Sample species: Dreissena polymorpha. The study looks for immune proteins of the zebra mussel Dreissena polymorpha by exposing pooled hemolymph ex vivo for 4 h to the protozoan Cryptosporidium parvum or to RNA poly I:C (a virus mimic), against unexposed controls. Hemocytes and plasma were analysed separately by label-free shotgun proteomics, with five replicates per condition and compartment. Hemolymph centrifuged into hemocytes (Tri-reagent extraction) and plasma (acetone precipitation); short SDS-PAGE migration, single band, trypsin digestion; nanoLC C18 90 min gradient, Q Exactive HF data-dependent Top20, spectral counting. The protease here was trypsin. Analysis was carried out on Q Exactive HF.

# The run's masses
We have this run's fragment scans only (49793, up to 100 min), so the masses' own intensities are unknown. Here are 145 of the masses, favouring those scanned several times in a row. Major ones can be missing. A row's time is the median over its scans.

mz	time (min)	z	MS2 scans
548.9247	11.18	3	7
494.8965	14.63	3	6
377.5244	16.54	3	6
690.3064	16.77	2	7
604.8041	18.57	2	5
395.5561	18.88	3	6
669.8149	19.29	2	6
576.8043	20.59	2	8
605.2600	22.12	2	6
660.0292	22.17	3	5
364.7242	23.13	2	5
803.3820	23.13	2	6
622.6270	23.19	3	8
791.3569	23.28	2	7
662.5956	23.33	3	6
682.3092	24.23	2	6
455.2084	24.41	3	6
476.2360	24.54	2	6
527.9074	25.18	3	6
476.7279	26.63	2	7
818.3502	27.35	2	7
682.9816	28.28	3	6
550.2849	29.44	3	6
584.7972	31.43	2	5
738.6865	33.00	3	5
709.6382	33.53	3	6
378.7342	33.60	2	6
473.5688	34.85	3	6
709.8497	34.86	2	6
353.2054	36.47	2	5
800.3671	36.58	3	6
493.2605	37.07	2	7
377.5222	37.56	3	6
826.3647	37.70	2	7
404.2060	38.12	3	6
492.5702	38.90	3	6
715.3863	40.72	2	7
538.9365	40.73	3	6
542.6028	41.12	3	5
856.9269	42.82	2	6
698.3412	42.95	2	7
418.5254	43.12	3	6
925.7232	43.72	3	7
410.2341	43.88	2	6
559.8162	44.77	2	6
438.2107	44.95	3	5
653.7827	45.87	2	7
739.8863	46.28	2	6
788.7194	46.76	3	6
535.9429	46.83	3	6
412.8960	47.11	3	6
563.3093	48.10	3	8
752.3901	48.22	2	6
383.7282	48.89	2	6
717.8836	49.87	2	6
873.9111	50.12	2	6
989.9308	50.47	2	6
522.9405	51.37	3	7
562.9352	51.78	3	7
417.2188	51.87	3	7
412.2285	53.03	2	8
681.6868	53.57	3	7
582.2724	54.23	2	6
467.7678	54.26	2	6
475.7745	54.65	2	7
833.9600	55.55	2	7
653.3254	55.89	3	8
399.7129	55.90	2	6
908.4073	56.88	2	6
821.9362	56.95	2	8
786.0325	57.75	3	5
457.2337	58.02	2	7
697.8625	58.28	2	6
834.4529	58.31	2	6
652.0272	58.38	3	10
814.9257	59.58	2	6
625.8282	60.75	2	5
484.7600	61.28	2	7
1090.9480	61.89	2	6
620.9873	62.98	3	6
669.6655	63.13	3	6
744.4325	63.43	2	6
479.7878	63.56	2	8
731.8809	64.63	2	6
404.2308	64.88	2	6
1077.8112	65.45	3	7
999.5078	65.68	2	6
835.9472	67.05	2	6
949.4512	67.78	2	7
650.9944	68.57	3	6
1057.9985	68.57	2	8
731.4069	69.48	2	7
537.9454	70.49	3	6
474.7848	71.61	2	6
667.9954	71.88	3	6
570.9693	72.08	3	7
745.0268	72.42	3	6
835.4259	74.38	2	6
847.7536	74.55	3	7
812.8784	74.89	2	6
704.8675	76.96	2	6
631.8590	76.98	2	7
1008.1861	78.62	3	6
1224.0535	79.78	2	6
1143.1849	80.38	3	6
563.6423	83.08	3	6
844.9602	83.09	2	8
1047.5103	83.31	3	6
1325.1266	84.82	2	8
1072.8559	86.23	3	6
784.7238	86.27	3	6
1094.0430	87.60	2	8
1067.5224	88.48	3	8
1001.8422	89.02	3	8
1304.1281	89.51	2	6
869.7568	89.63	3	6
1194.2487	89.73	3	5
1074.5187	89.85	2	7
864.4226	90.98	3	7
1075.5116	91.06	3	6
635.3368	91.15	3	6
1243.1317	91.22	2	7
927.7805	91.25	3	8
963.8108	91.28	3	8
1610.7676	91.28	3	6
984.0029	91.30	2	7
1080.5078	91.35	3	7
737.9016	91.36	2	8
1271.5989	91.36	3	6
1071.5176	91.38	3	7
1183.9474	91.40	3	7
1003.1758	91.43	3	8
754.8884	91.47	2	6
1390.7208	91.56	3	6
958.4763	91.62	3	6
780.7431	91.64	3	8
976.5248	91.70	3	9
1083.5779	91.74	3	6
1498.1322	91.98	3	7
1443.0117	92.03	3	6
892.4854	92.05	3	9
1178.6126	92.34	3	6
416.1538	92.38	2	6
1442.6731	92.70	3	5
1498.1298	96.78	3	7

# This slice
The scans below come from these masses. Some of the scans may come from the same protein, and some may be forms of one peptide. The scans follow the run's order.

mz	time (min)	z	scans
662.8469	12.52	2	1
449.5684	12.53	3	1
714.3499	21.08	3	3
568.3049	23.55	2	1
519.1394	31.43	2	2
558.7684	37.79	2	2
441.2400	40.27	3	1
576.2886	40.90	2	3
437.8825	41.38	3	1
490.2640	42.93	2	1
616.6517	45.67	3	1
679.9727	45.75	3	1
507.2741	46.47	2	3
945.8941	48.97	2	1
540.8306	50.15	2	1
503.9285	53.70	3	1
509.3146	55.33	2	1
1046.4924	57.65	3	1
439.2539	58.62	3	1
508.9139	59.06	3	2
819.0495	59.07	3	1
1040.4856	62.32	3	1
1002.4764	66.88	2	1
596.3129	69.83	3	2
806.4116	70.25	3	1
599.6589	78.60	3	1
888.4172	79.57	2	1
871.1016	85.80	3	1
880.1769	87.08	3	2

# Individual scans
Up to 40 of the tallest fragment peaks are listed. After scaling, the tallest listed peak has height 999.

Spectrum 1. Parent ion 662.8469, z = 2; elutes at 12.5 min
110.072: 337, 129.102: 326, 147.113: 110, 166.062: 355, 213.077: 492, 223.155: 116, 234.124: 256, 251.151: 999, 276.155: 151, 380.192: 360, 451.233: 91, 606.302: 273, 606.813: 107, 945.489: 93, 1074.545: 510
Interpreted peaks:
y1+: 147.113
y2+: 276.155
y8+: 945.489
y9+: 1074.545
y10++: 606.302
b2+: 251.151
b3+: 380.192
b4+: 451.233
y1-H2O+: 129.102
a2+: 223.155
H immonium: 110.072
Proposed peptide: LHEALNQKDEK [confident]
From: Sarcoplasmic calcium-binding protein (DPMN_026691, A0A9D4RCU4)

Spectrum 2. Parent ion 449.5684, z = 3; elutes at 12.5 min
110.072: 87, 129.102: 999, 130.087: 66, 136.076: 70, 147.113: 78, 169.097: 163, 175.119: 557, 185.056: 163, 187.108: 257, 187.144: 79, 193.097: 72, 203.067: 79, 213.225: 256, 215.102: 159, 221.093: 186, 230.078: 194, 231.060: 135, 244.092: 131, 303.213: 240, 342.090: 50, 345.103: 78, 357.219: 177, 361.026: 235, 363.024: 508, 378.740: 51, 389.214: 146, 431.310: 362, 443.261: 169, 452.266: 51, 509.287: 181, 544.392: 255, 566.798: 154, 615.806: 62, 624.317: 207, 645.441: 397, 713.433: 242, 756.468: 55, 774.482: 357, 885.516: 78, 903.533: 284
Interpreted peaks:
y1+: 175.119
y2+: 303.213
y3+: 431.310
y4+: 544.392
y5+: 645.441
y6+: 774.482
y7+: 903.533
y7++: 452.266
y8++: 509.287
y9++: 566.798
y10++: 624.317
b2+: 215.102
y6-H2O+: 756.468
y6-H2O++: 378.740
y7-H2O+: 885.516
y7-H2O++: 443.261
y10-NH3++: 615.806
a2+: 187.108
DD-CO internal: 203.067
DN internal: 230.078
DD internal: 231.060
NE internal: 244.092
DDN internal: 345.103
Proposed peptide: VDDNEQ(deam)TIKKR [confident]
From: adenylate kinase (DPMN_152544, A0A9D4FHM8)

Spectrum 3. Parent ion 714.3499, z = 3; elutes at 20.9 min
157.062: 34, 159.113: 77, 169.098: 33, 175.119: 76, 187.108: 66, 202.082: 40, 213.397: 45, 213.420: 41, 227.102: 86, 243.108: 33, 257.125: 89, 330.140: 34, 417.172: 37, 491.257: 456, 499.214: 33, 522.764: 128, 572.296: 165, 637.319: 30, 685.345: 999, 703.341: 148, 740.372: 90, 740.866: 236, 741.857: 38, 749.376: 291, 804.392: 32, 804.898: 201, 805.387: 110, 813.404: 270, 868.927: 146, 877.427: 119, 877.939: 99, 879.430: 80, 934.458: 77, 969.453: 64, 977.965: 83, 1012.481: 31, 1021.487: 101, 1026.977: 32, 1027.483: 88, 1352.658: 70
Interpreted peaks: none
Proposed peptide: no peptide assigned

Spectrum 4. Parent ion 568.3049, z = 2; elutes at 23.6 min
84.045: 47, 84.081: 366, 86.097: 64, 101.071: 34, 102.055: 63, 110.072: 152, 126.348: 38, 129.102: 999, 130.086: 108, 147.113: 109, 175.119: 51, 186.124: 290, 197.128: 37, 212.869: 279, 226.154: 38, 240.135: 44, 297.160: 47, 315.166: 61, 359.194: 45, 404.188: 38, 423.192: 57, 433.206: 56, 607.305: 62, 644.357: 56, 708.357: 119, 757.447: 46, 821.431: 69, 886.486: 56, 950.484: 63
Interpreted peaks:
y1+: 147.113
y3+: 423.192
y5+: 607.305
y6+: 708.357
y7+: 821.431
y8+: 950.484
b2+: 186.124
b3+: 315.166
y1-H2O+: 129.102
y1-NH3+: 130.086
y3-CH4SO+: 359.194
y6-CH4SO+: 644.357
y7-CH4SO+: 757.447
y8-CH4SO+: 886.486
b3-H2O+: 297.160
E-H2O immonium: 84.045
K-NH3 immonium: 84.081
L/I immonium: 86.097
E immonium: 102.055
Proposed peptide: GKELTAIM(ox)EK [confident]
From: adenylate kinase (DPMN_152544, A0A9D4FHM8)

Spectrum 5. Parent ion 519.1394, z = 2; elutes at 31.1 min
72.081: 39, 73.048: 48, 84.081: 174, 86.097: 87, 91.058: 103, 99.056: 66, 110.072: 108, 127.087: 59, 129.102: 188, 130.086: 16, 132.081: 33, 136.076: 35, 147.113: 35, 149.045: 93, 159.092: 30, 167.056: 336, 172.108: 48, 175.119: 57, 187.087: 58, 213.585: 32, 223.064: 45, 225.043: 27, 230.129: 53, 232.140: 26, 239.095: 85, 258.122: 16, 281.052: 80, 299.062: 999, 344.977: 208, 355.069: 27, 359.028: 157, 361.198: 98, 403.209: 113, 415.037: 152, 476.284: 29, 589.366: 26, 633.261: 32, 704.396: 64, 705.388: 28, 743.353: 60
Interpreted peaks: none
Proposed peptide: no confident match

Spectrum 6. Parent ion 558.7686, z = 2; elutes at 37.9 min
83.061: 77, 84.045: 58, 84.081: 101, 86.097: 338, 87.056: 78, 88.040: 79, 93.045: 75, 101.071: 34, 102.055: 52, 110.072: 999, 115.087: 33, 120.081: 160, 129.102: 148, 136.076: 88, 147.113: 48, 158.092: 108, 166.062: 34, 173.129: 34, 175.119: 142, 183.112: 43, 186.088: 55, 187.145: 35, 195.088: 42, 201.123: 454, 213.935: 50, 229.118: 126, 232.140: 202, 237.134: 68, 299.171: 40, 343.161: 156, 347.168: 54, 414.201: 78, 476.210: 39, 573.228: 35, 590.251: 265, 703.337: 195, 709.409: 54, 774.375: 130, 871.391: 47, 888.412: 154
Interpreted peaks:
y1+: 175.119
y2+: 232.140
y3+: 347.168
y4+: 476.210
y5+: 590.251
y6+: 703.337
y7+: 774.375
y8+: 888.412
b2+: 229.118
b3+: 343.161
b4+: 414.201
y1-NH3+: 158.092
y5-NH3+: 573.228
y8-NH3+: 871.391
a1+: 88.040
a2+: 201.123
NA internal: 186.088
LNA internal: 299.171
E-H2O immonium: 84.045
L/I immonium: 86.097
N immonium: 87.056
E immonium: 102.055
Proposed peptide: DLNAINEDGR [confident]
From: Uncharacterized protein (DPMN_109762, A0A9D4KAV0)

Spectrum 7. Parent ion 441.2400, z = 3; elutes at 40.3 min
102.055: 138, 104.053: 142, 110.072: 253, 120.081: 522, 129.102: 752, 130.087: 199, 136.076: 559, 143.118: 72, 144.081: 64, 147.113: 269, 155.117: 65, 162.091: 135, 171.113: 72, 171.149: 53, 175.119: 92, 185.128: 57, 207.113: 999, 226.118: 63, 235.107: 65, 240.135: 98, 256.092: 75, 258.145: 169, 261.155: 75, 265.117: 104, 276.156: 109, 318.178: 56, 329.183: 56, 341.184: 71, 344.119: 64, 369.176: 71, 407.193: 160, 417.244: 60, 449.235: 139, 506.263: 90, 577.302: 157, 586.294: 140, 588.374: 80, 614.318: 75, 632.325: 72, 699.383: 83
Interpreted peaks:
y1+: 147.113
y2+: 276.156
y3+: 407.193
y4+: 506.263
y5+: 577.302
b6+: 632.325
y1-H2O+: 129.102
y1-NH3+: 130.087
y2-H2O+: 258.145
b6-H2O+: 614.318
E immonium: 102.055
M immonium: 104.053
Proposed peptide: TKVDSTLAVMEK [confident]
From: Uncharacterized protein (DPMN_133650, A0A9D4FYA8)

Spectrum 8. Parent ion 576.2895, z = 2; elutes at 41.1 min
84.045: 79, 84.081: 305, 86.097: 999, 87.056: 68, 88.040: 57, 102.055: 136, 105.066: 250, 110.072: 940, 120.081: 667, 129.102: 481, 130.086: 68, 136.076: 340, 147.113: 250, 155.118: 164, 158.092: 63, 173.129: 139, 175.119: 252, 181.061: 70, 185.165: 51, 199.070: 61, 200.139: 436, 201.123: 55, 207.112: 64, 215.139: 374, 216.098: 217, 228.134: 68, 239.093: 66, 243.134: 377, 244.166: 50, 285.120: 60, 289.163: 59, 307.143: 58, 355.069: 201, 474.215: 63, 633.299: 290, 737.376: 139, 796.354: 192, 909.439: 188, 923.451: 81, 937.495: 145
Interpreted peaks:
y1+: 175.119
y2+: 289.163
y5+: 633.299
y6+: 796.354
y7+: 909.439
b2+: 243.134
y1-NH3+: 158.092
a2+: 215.139
E-H2O immonium: 84.045
L/I immonium: 86.097
N immonium: 87.056
E immonium: 102.055
Y immonium: 136.076
Proposed peptide: LELYTNENR [fairly confident]
From: CAP-Gly domain-containing protein (DPMN_037991, A0A9D4RPQ9)

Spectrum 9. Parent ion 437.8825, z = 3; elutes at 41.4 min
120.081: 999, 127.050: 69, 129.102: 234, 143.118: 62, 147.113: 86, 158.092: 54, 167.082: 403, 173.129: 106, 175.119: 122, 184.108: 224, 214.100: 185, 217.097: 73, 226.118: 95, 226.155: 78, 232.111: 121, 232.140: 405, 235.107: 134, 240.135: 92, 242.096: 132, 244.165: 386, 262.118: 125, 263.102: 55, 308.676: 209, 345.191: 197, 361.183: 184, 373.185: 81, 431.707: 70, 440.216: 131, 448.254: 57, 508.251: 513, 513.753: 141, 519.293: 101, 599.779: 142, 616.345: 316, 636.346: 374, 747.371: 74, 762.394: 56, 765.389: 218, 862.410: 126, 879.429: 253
Interpreted peaks: none
Proposed peptide: unknown

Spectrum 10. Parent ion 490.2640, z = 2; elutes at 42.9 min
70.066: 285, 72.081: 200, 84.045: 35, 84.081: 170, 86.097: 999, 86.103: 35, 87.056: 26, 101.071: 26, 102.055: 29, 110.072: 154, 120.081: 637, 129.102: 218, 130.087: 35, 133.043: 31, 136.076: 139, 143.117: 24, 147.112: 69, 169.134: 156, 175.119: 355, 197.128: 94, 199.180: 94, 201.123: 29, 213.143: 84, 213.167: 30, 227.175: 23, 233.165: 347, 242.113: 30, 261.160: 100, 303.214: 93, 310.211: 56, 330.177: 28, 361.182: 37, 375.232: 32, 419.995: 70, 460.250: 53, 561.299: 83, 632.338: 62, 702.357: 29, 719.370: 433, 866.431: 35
Interpreted peaks:
y1+: 175.119
y3+: 361.182
y4+: 460.250
y5+: 561.299
y6+: 632.338
y7+: 719.370
y8+: 866.431
b2+: 261.160
b3-H2O+: 330.177
a2+: 233.165
TV internal: 201.123
V immonium: 72.081
L/I immonium: 86.097
F immonium: 120.081
Proposed peptide: LFSATVADR [confident]
From: Sema domain-containing protein (DPMN_116487, A0A9D4KPX3)

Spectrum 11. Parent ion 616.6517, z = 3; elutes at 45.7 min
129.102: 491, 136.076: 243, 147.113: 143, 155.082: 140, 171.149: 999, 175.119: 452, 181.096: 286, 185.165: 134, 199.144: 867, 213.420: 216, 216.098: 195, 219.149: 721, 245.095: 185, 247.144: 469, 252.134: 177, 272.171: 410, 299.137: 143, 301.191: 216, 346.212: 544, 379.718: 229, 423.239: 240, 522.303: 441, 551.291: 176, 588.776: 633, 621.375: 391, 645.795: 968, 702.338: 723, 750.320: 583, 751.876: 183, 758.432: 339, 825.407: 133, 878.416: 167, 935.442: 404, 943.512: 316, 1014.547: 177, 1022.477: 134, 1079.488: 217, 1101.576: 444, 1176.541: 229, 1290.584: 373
Interpreted peaks:
y1+: 175.119
y6+: 750.320
y7+: 878.416
y8+: 935.442
y9+: 1022.477
y10+: 1079.488
y11+: 1176.541
y11++: 588.776
y13+: 1290.584
y13++: 645.795
y14++: 702.338
y15++: 751.876
y16++: 825.407
b2+: 199.144
b3+: 346.212
a2+: 171.149
GP internal: 155.082
VF-CO internal: 219.149
VF internal: 247.144
GPGS internal: 299.137
Proposed peptide: VVFVIGGPGSGKGTQC(cam)ER [confident]
From: adenylate kinase (DPMN_152544, A0A9D4FHM8)

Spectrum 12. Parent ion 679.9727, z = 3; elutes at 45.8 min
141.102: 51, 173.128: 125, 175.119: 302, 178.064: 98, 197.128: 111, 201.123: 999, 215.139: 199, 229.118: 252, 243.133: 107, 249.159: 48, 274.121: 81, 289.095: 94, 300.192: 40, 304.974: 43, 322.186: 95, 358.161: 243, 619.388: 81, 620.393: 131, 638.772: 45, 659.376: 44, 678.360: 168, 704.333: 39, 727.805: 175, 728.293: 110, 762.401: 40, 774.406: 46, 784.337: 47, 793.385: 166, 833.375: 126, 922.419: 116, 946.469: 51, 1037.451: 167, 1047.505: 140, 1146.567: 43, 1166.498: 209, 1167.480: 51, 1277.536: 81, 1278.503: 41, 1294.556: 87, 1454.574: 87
Interpreted peaks:
y1+: 175.119
y6+: 678.360
y7+: 793.385
y8+: 922.419
y9+: 1037.451
y10+: 1166.498
y11+: 1294.556
y12+: 1454.574
y12++: 727.805
y13++: 784.337
b2+: 229.118
b3+: 358.161
y11-NH3+: 1277.536
y11-H2O++: 638.772
a2+: 201.123
IE-CO internal: 215.139
IE internal: 243.133
IC(cam) internal: 274.121
C(cam)Q internal: 289.095
Proposed peptide: DIEIIC(cam)QEDEDSSSNKR [confident]
From: Microtubule-associated protein RP/EB family member 1 (DPMN_155014, A0A9D4J7I1)

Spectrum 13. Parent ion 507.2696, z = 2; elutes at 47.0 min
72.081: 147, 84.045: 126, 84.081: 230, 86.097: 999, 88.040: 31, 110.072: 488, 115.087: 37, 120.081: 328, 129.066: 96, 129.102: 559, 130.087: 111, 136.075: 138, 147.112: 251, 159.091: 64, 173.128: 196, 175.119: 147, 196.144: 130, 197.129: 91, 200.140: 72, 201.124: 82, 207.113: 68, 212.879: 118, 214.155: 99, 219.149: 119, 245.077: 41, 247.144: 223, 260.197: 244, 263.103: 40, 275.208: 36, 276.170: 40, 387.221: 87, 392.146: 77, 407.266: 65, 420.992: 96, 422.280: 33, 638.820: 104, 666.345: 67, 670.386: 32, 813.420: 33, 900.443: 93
Interpreted peaks:
y1+: 147.112
y2+: 275.208
y3+: 422.280
y5+: 666.345
y6+: 813.420
y7+: 900.443
b2+: 201.124
y1-H2O+: 129.102
y1-NH3+: 130.087
a2+: 173.128
FDE internal: 392.146
E-H2O immonium: 84.045
K-NH3 immonium: 84.081
L/I immonium: 86.097
D immonium: 88.040
F immonium: 120.081
Proposed peptide: LSFDEFKK [confident]
From: Sarcoplasmic calcium-binding protein (DPMN_026691, A0A9D4RCU4)

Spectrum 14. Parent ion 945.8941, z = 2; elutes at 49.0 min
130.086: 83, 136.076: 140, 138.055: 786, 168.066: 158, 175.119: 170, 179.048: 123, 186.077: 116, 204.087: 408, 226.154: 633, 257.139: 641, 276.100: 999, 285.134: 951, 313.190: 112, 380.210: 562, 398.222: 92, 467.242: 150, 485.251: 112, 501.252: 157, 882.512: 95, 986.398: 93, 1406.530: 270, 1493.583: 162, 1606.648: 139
Interpreted peaks:
y1+: 179.048
y2+: 276.100
y4+: 501.252
y12+: 1406.530
y13+: 1493.583
y14+: 1606.648
b2+: 285.134
b3+: 398.222
b4+: 485.251
b3-H2O+: 380.210
b4-H2O+: 467.242
a2+: 257.139
PK internal: 226.154
SPK internal: 313.190
Proposed peptide: HFLSPADDEMC(cam)SPKPC(cam) [fairly confident]
From: Uncharacterized protein (DPMN_109762, A0A9D4KAV0)

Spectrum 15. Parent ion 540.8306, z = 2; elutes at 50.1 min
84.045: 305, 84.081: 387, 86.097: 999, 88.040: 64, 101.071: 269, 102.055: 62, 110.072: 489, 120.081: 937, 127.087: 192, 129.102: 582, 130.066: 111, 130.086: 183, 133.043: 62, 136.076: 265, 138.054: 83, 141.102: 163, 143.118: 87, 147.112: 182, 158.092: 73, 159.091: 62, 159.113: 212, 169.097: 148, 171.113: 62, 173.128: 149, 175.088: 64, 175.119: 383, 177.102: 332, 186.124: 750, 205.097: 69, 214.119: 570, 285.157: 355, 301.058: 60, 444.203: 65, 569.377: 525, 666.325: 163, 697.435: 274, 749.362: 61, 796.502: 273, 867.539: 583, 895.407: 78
Interpreted peaks:
y1+: 175.119
y5+: 569.377
y6+: 697.435
y7+: 796.502
y8+: 867.539
b2+: 214.119
b3+: 285.157
y1-NH3+: 158.092
a2+: 186.124
VA-CO internal: 143.118
VA internal: 171.113
Q-NH3 immonium: 84.045
L/I immonium: 86.097
Q immonium: 101.071
Proposed peptide: NVAVQPILAR [confident]
From: UNC-45/Cro1/She4 central domain-containing protein (DPMN_069519, A0A9D3YZN4)

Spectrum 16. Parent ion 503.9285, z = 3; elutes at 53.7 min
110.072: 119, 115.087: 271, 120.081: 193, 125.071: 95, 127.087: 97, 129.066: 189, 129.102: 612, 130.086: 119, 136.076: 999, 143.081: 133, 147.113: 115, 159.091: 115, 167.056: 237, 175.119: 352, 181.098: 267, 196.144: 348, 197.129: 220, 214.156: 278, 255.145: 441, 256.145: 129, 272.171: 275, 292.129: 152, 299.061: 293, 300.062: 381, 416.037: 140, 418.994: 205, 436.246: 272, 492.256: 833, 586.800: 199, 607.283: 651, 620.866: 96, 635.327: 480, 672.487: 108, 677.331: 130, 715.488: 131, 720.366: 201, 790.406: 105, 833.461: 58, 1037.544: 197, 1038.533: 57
Interpreted peaks:
y1+: 175.119
y2+: 272.171
y4+: 492.256
y5+: 607.283
y6+: 720.366
y7+: 833.461
y9+: 1037.544
b2+: 143.081
b7+: 677.331
b8+: 790.406
y2-NH3+: 255.145
b2-H2O+: 125.071
a2+: 115.087
F immonium: 120.081
Y immonium: 136.076
Proposed peptide: AADSKGFLIDGYPR [confident]
From: adenylate kinase (DPMN_152544, A0A9D4FHM8)

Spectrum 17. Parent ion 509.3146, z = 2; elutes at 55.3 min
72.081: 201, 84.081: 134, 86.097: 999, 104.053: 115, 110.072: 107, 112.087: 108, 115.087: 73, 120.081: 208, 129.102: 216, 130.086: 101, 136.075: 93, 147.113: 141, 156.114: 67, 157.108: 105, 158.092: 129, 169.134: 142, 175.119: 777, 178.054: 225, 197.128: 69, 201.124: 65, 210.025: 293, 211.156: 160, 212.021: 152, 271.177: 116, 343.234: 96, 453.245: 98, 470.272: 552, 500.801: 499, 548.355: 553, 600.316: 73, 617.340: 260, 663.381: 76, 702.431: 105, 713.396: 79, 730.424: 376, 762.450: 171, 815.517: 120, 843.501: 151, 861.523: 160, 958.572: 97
Interpreted peaks:
y1+: 175.119
y4+: 548.355
y5+: 663.381
y6+: 762.450
y7+: 861.523
b4+: 470.272
b5+: 617.340
b6+: 730.424
b7+: 843.501
y1-H2O+: 157.108
y1-NH3+: 158.092
y2-NH3+: 271.177
b4-NH3+: 453.245
b5-NH3+: 600.316
b6-NH3+: 713.396
a6+: 702.431
a7+: 815.517
parent-NH3++: 500.801
V immonium: 72.081
L/I immonium: 86.097
R-NH3 immonium: 112.087
F immonium: 120.081
Proposed peptide: RVVDFLIR [confident]
From: Uncharacterized protein (DPMN_109762, A0A9D4KAV0)

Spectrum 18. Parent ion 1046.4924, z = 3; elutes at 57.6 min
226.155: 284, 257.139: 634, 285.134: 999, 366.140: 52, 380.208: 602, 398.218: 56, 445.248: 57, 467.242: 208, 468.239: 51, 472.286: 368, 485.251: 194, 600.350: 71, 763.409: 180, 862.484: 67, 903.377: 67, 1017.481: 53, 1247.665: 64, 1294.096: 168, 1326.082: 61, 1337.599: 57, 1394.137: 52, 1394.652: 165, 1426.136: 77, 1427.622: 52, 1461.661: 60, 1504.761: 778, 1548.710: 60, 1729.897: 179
Interpreted peaks:
y4+: 472.286
y5+: 600.350
y6+: 763.409
y7+: 862.484
y11+: 1247.665
y13+: 1504.761
y15+: 1729.897
y23++: 1326.082
y25++: 1426.136
b2+: 285.134
b3+: 398.218
b4+: 485.251
y23-CH4SO++: 1294.096
b3-H2O+: 380.208
b4-H2O+: 467.242
a2+: 257.139
PK internal: 226.155
Proposed peptide: HFLSPADDEM(ox)C(cam)SPKPC(cam)SIGQVYQPSIR at M+2 [fairly confident]
From: Uncharacterized protein (DPMN_109762, A0A9D4KAV0)

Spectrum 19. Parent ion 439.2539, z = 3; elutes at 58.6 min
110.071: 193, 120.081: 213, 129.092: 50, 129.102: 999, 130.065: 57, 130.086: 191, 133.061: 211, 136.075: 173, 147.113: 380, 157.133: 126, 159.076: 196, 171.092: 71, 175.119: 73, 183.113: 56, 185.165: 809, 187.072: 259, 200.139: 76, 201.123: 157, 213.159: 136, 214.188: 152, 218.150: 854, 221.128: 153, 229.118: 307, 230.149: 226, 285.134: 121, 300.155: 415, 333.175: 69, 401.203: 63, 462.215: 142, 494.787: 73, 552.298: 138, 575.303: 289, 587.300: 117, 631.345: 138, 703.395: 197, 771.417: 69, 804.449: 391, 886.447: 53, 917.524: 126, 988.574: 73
Interpreted peaks:
y1+: 147.113
y2+: 218.150
y3+: 333.175
y4+: 462.215
y5+: 575.303
y6+: 703.395
y7+: 804.449
y8+: 917.524
y9+: 988.574
y9++: 494.787
y10++: 552.298
b2+: 213.159
y1-H2O+: 129.102
y1-NH3+: 130.086
y2-H2O+: 200.139
y2-NH3+: 201.123
a2+: 185.165
DA-CO internal: 159.076
DA internal: 187.072
LD internal: 229.118
TK internal: 230.149
LDA internal: 300.155
DALT internal: 401.203
Proposed peptide: VLDALTKLEDAK [confident]
From: Uncharacterized protein (DPMN_133650, A0A9D4FYA8)

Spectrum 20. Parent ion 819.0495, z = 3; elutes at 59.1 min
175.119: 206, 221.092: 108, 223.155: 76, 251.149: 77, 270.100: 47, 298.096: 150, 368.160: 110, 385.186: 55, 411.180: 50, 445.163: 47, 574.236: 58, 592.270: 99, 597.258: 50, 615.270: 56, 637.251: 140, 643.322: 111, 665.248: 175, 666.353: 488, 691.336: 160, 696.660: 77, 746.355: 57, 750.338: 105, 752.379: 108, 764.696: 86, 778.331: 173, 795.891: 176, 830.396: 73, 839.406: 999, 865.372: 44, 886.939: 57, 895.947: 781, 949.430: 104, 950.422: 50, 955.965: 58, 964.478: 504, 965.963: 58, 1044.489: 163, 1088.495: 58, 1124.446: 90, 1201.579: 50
Interpreted peaks:
y1+: 175.119
y6+: 592.270
y7+: 691.336
y9+: 949.430
y12++: 666.353
y14++: 752.379
y15++: 795.891
y16++: 839.406
y17++: 895.947
y18++: 964.478
y19++: 1044.489
y19+++: 696.660
y21+++: 764.696
b2+: 221.092
b3+: 368.160
b5+: 665.248
b6+: 778.331
b7+: 865.372
b10+: 1124.446
y10-NH3+: 1088.495
y11-NH3+: 1201.579
y16-H2O++: 830.396
y17-H2O++: 886.939
y18-NH3++: 955.965
a5+: 637.251
a6+: 750.338
HL-CO internal: 223.155
HL internal: 251.149
C(cam)H-CO internal: 270.100
C(cam)H internal: 298.096
C(cam)HL internal: 411.180
FC(cam)H internal: 445.163
Proposed peptide: YGFC(cam)HLSSGDLLREEVGSGSER [confident]
From: adenylate kinase (DPMN_152544, A0A9D4FHM8)

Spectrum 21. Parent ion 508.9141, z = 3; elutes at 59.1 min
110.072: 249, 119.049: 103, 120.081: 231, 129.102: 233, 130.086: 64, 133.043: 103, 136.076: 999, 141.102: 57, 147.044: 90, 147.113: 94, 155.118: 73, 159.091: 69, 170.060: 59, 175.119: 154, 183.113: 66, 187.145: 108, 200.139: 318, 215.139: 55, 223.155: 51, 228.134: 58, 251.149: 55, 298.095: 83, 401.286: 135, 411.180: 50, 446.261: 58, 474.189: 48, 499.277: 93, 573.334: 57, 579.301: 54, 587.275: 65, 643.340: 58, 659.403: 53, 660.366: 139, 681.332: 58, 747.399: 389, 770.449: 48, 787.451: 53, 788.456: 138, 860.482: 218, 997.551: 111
Interpreted peaks:
y1+: 175.119
y3+: 401.286
y5+: 573.334
y6+: 660.366
y7+: 747.399
y8+: 860.482
y9+: 997.551
y9++: 499.277
y12++: 681.332
y6-NH3+: 643.340
HL-CO internal: 223.155
HL internal: 251.149
C(cam)H internal: 298.095
C(cam)HL internal: 411.180
H immonium: 110.072
F immonium: 120.081
C(cam) immonium: 133.043
Y immonium: 136.076
Proposed peptide: YGFC(cam)HLSSGDLLR [confident]
From: adenylate kinase (DPMN_152544, A0A9D4FHM8)

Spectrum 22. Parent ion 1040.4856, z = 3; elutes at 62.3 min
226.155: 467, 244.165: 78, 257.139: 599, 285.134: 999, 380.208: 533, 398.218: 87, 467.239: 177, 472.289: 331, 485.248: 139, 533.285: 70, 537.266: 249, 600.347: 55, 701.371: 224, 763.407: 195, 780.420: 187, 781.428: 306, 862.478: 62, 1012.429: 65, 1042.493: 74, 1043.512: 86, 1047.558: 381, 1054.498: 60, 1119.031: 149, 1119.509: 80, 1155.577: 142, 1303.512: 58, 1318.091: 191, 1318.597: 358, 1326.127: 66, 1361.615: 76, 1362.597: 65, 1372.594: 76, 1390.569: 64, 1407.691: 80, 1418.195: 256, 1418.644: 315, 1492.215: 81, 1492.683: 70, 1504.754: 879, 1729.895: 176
Compared with scan 14, the neutral mass is about 1228.66 Da heavier. Recurring here: that scan's b2+, b3+ and b4+. Moved by the same mass: scan 14's y1+ to 1407.691 (y12+ here), y2+ to 1504.754 (y13+ here), y4+ to 1729.895 (y15+ here).
Interpreted peaks:
y4+: 472.289
y5+: 600.347
y6+: 763.407
y7+: 862.478
y9+: 1047.558
y12+: 1407.691
y13+: 1504.754
y15+: 1729.895
y18++: 1054.498
y19++: 1119.031
y23++: 1318.091
y24++: 1361.615
b2+: 285.134
b3+: 398.218
b4+: 485.248
b9+: 1012.429
b11+: 1303.512
b3-H2O+: 380.208
b4-H2O+: 467.239
a2+: 257.139
PK internal: 226.155
y23++ isotope: 1318.597
Proposed peptide: HFLSPADDEMC(cam)SPKPC(cam)SIGQVYQPSIR [confident]
From: Uncharacterized protein (DPMN_109762, A0A9D4KAV0)

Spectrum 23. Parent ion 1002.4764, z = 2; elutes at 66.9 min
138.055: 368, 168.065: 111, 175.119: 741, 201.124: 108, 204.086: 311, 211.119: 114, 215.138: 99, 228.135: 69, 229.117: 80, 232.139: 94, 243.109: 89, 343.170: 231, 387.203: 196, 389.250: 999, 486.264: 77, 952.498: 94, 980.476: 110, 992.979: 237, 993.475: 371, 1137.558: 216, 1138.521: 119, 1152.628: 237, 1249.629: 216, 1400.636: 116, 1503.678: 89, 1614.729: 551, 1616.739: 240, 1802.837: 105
Interpreted peaks:
y1+: 175.119
y3+: 389.250
y8+: 952.498
y10+: 1152.628
b3+: 343.170
b12+: 1400.636
b14+: 1614.729
y4-H2O+: 486.264
b2-NH3+: 211.119
parent-H2O++: 992.979
parent-NH3++: 993.475
SL internal: 201.124
TL internal: 215.138
Proposed peptide: ARDYC(cam)GQSLSYVVDTLR at M+1 [leaning]
From: Uncharacterized protein (DPMN_109762, A0A9D4KAV0), if the peptide is right

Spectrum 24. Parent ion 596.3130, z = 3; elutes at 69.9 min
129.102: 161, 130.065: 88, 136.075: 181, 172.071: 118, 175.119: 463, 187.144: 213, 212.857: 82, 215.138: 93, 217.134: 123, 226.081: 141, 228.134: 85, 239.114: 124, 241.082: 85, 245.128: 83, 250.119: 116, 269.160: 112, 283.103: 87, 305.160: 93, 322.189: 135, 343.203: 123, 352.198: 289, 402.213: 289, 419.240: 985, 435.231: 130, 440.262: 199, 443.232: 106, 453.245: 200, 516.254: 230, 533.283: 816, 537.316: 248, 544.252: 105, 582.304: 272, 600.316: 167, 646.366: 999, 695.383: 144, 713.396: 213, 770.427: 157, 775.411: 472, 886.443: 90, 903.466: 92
Interpreted peaks:
y1+: 175.119
y2+: 322.189
y3+: 419.240
y4+: 533.283
y5+: 646.366
y6+: 775.411
y7+: 903.466
b2+: 215.138
b3+: 352.198
b4+: 453.245
b5+: 600.316
b6+: 713.396
b7+: 770.427
y2-NH3+: 305.160
y3-NH3+: 402.213
y4-NH3+: 516.254
y7-NH3+: 886.443
y7-H2O++: 443.232
b4-H2O+: 435.231
b5-H2O+: 582.304
b6-H2O+: 695.383
a2+: 187.144
GN internal: 172.071
PF-CO internal: 217.134
LN internal: 228.134
HT internal: 239.114
PF internal: 245.128
Proposed peptide: TIHTFLGNQELNPFR [confident]
From: Uncharacterized protein (DPMN_109762, A0A9D4KAV0)

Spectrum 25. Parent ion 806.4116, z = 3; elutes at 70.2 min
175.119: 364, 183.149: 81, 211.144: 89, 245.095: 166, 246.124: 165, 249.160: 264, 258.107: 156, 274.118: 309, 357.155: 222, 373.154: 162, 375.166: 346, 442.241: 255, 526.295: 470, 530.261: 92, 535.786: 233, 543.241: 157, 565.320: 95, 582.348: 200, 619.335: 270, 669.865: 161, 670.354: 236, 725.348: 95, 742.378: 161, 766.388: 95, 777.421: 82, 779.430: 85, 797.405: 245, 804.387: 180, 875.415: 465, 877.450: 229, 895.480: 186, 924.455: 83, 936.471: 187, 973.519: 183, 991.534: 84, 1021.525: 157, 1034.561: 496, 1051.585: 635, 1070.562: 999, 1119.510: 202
Interpreted peaks:
y4+: 442.241
y6+: 670.354
y9+: 973.519
y10+: 1070.562
y10++: 535.786
b6+: 804.387
b7+: 875.415
b9+: 1119.510
a2+: 249.160
PM(ox)Q internal: 373.154
PGFVE internal: 530.261
Proposed peptide: IYGWHFAPM(ox)QVPGFVEVHSAK at M+1 [leaning]
From: Uncharacterized protein (DPMN_109762, A0A9D4KAV0), if the peptide is right

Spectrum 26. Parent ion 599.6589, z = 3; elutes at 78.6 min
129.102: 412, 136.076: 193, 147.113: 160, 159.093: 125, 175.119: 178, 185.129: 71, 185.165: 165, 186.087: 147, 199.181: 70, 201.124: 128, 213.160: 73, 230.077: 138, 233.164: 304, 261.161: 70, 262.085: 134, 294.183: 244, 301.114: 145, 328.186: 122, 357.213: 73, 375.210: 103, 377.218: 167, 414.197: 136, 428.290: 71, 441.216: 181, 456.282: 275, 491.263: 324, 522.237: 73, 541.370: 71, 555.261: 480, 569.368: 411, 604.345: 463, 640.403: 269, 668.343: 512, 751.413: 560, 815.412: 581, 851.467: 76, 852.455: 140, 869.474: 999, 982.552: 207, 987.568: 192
Interpreted peaks:
y1+: 147.113
y2+: 294.183
y3+: 441.216
y4+: 555.261
y5+: 668.343
y6+: 815.412
b3+: 357.213
b4+: 456.282
b5+: 569.368
b6+: 640.403
b8+: 869.474
b9+: 982.552
y1-H2O+: 129.102
y3-CH4SO+: 377.218
y4-CH4SO+: 491.263
y5-CH4SO+: 604.345
y6-CH4SO+: 751.413
b8-H2O+: 851.467
b8-NH3+: 852.455
a4+: 428.290
a5+: 541.370
LA internal: 185.129
VL-CO internal: 185.165
AN internal: 186.087
VL internal: 213.160
ND internal: 230.077
LF-CO internal: 233.164
LF internal: 261.161
NM(ox) internal: 262.085
AND internal: 301.114
LDV internal: 328.186
LAND internal: 414.197
FINM(ox) internal: 522.237
Proposed peptide: KLDVLANDLFINM(ox)FK [confident]
From: Fructose-1,6-bisphosphatase isozyme 2 (DPMN_109668, A0A9D4KB41)

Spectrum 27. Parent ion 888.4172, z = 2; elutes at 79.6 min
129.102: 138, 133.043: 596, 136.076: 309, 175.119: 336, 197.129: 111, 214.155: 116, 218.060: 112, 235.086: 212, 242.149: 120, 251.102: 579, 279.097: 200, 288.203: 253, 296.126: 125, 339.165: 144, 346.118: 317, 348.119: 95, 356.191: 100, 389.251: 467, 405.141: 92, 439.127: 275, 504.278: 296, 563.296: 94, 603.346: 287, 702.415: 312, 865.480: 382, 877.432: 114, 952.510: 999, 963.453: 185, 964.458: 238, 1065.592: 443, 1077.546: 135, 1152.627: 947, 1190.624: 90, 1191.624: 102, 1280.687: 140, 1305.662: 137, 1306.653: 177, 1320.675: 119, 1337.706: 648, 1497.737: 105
Interpreted peaks:
y1+: 175.119
y2+: 288.203
y3+: 389.251
y4+: 504.278
y5+: 603.346
y6+: 702.415
y7+: 865.480
y8+: 952.510
y9+: 1065.592
y10+: 1152.627
y11+: 1280.687
y12+: 1337.706
y13+: 1497.737
b2+: 279.097
b3+: 439.127
y12-NH3+: 1320.675
a2+: 251.102
C(cam)G internal: 218.060
C(cam)GQ internal: 346.118
C(cam) immonium: 133.043
Y immonium: 136.076
Proposed peptide: DYC(cam)GQSLSYVVDTLR [confident]
From: Uncharacterized protein (DPMN_109762, A0A9D4KAV0)

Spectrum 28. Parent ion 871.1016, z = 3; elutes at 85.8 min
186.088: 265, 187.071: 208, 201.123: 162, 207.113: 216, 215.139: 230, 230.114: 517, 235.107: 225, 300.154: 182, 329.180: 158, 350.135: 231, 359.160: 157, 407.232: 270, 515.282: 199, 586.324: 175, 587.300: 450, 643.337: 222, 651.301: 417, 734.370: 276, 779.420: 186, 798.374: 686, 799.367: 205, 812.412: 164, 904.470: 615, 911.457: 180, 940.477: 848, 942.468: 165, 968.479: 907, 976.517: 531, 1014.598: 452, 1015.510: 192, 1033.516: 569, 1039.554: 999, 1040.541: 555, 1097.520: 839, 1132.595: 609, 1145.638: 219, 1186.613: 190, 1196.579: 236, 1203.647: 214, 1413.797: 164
Interpreted peaks:
y3+: 407.232
y5+: 651.301
y6+: 798.374
y7+: 911.457
y8+: 968.479
y9+: 1097.520
y10+: 1196.579
b5+: 515.282
b6+: 586.324
b7+: 643.337
b10+: 940.477
b11+: 1039.554
b12+: 1186.613
y6-CH4SO+: 734.370
y9-CH4SO+: 1033.516
y10-CH4SO+: 1132.595
EG internal: 187.071
TQ internal: 230.114
AEV internal: 300.154
TQV internal: 329.180
Proposed peptide: KVSAEAGPAEVFTQVEGIFDEM(ox)LK [confident]
From: adenylate kinase (DPMN_152544, A0A9D4FHM8)

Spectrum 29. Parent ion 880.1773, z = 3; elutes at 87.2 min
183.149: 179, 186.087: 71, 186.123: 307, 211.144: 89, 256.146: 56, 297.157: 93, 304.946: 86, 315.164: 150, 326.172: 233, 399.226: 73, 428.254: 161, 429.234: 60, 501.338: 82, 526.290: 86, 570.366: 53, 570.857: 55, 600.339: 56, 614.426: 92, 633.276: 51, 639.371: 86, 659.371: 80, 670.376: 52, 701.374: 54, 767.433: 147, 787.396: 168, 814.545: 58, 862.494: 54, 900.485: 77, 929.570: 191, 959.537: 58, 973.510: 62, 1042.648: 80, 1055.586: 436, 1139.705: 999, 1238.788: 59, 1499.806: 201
Interpreted peaks:
y4+: 501.338
y5+: 614.426
y7+: 814.545
y8+: 929.570
y9+: 1042.648
y10+: 1139.705
y10++: 570.366
y11+: 1238.788
b2+: 186.123
b3+: 315.164
b4+: 428.254
b6+: 600.339
b9+: 973.510
b14+: 1499.806
b3-H2O+: 297.157
b5-H2O++: 256.146
PL-CO internal: 183.149
PL internal: 211.144
PLD internal: 326.172
GELV internal: 399.226
LDTV internal: 429.234
PLDTV internal: 526.290
PLDTVL internal: 639.371
Proposed peptide: GKELTAIMEKGELVPLDTVLQLLK [confident]
From: adenylate kinase (DPMN_152544, A0A9D4FHM8)

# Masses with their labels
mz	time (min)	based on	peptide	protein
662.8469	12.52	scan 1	LHEALNQKDEK	Sarcoplasmic calcium-binding protein (A0A9D4RCU4)
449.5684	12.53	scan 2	VDDNEQ(deam)TIKKR	adenylate kinase (A0A9D4FHM8)
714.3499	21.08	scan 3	unknown	-
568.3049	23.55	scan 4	GKELTAIM(ox)EK	adenylate kinase (A0A9D4FHM8)
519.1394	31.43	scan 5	unknown	-
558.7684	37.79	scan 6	DLNAINEDGR	Uncharacterized protein (A0A9D4KAV0)
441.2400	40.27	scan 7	TKVDSTLAVMEK	Uncharacterized protein (A0A9D4FYA8)
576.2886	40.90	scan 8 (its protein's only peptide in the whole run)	LELYTNENR	CAP-Gly domain-containing protein (A0A9D4RPQ9) (rests on one peptide)
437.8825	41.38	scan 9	unknown	-
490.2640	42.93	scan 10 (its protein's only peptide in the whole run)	LFSATVADR	Sema domain-containing protein (A0A9D4KPX3) (rests on one peptide)
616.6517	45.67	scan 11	VVFVIGGPGSGKGTQC(cam)ER	adenylate kinase (A0A9D4FHM8)
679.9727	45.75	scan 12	DIEIIC(cam)QEDEDSSSNKR	Microtubule-associated protein RP/EB family member 1 (A0A9D4J7I1)
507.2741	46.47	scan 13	LSFDEFKK	Sarcoplasmic calcium-binding protein (A0A9D4RCU4)
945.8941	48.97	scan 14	HFLSPADDEMC(cam)SPKPC(cam)	Uncharacterized protein (A0A9D4KAV0)
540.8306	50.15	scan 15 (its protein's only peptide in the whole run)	NVAVQPILAR	UNC-45/Cro1/She4 central domain-containing protein (A0A9D3YZN4) (rests on one peptide)
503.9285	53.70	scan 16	AADSKGFLIDGYPR	adenylate kinase (A0A9D4FHM8)
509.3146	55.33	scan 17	RVVDFLIR	Uncharacterized protein (A0A9D4KAV0)
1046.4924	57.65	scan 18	HFLSPADDEM(ox)C(cam)SPKPC(cam)SIGQVYQPSIR at M+2	Uncharacterized protein (A0A9D4KAV0)
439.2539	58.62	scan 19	VLDALTKLEDAK	Uncharacterized protein (A0A9D4FYA8)
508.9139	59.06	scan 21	YGFC(cam)HLSSGDLLR	adenylate kinase (A0A9D4FHM8)
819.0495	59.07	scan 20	YGFC(cam)HLSSGDLLREEVGSGSER	adenylate kinase (A0A9D4FHM8)
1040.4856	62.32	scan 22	HFLSPADDEMC(cam)SPKPC(cam)SIGQVYQPSIR	Uncharacterized protein (A0A9D4KAV0)
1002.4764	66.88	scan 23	ARDYC(cam)GQSLSYVVDTLR at M+1 (uncertain)	Uncharacterized protein (A0A9D4KAV0), if the peptide is right
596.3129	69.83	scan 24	TIHTFLGNQELNPFR	Uncharacterized protein (A0A9D4KAV0)
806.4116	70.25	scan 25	IYGWHFAPM(ox)QVPGFVEVHSAK at M+1 (uncertain)	Uncharacterized protein (A0A9D4KAV0), if the peptide is right
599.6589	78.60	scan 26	KLDVLANDLFINM(ox)FK	Fructose-1,6-bisphosphatase isozyme 2 (A0A9D4KB41)
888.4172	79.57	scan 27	DYC(cam)GQSLSYVVDTLR	Uncharacterized protein (A0A9D4KAV0)
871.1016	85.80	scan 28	KVSAEAGPAEVFTQVEGIFDEM(ox)LK	adenylate kinase (A0A9D4FHM8)
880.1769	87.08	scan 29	GKELTAIMEKGELVPLDTVLQLLK	adenylate kinase (A0A9D4FHM8)

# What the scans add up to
- Scans 1 and 13: 2 peptides of Sarcoplasmic calcium-binding protein (DPMN_026691, A0A9D4RCU4). These scans cover residues 118-136 of its 187 residues.
- Scans 2, 4, 11, 16, 20, 21, 28 and 29: 8 peptides of adenylate kinase (DPMN_152544, A0A9D4FHM8). These scans cover residues 25-42, 69-92, 99-112, 187-210, 243-264 and 350-360 of its 406 residues.
- Scans 6, 14, 17, 18, 22, 24 and 27: 6 peptides of Uncharacterized protein (DPMN_109762, A0A9D4KAV0). These scans cover residues 123-137, 229-236, 281-307, 323-332 and 344-358 of its 427 residues. Scans 23 and 25 may belong here too.
- Scans 7 and 19: 2 peptides of Uncharacterized protein (DPMN_133650, A0A9D4FYA8). These scans cover residues 62-85 of its 168 residues.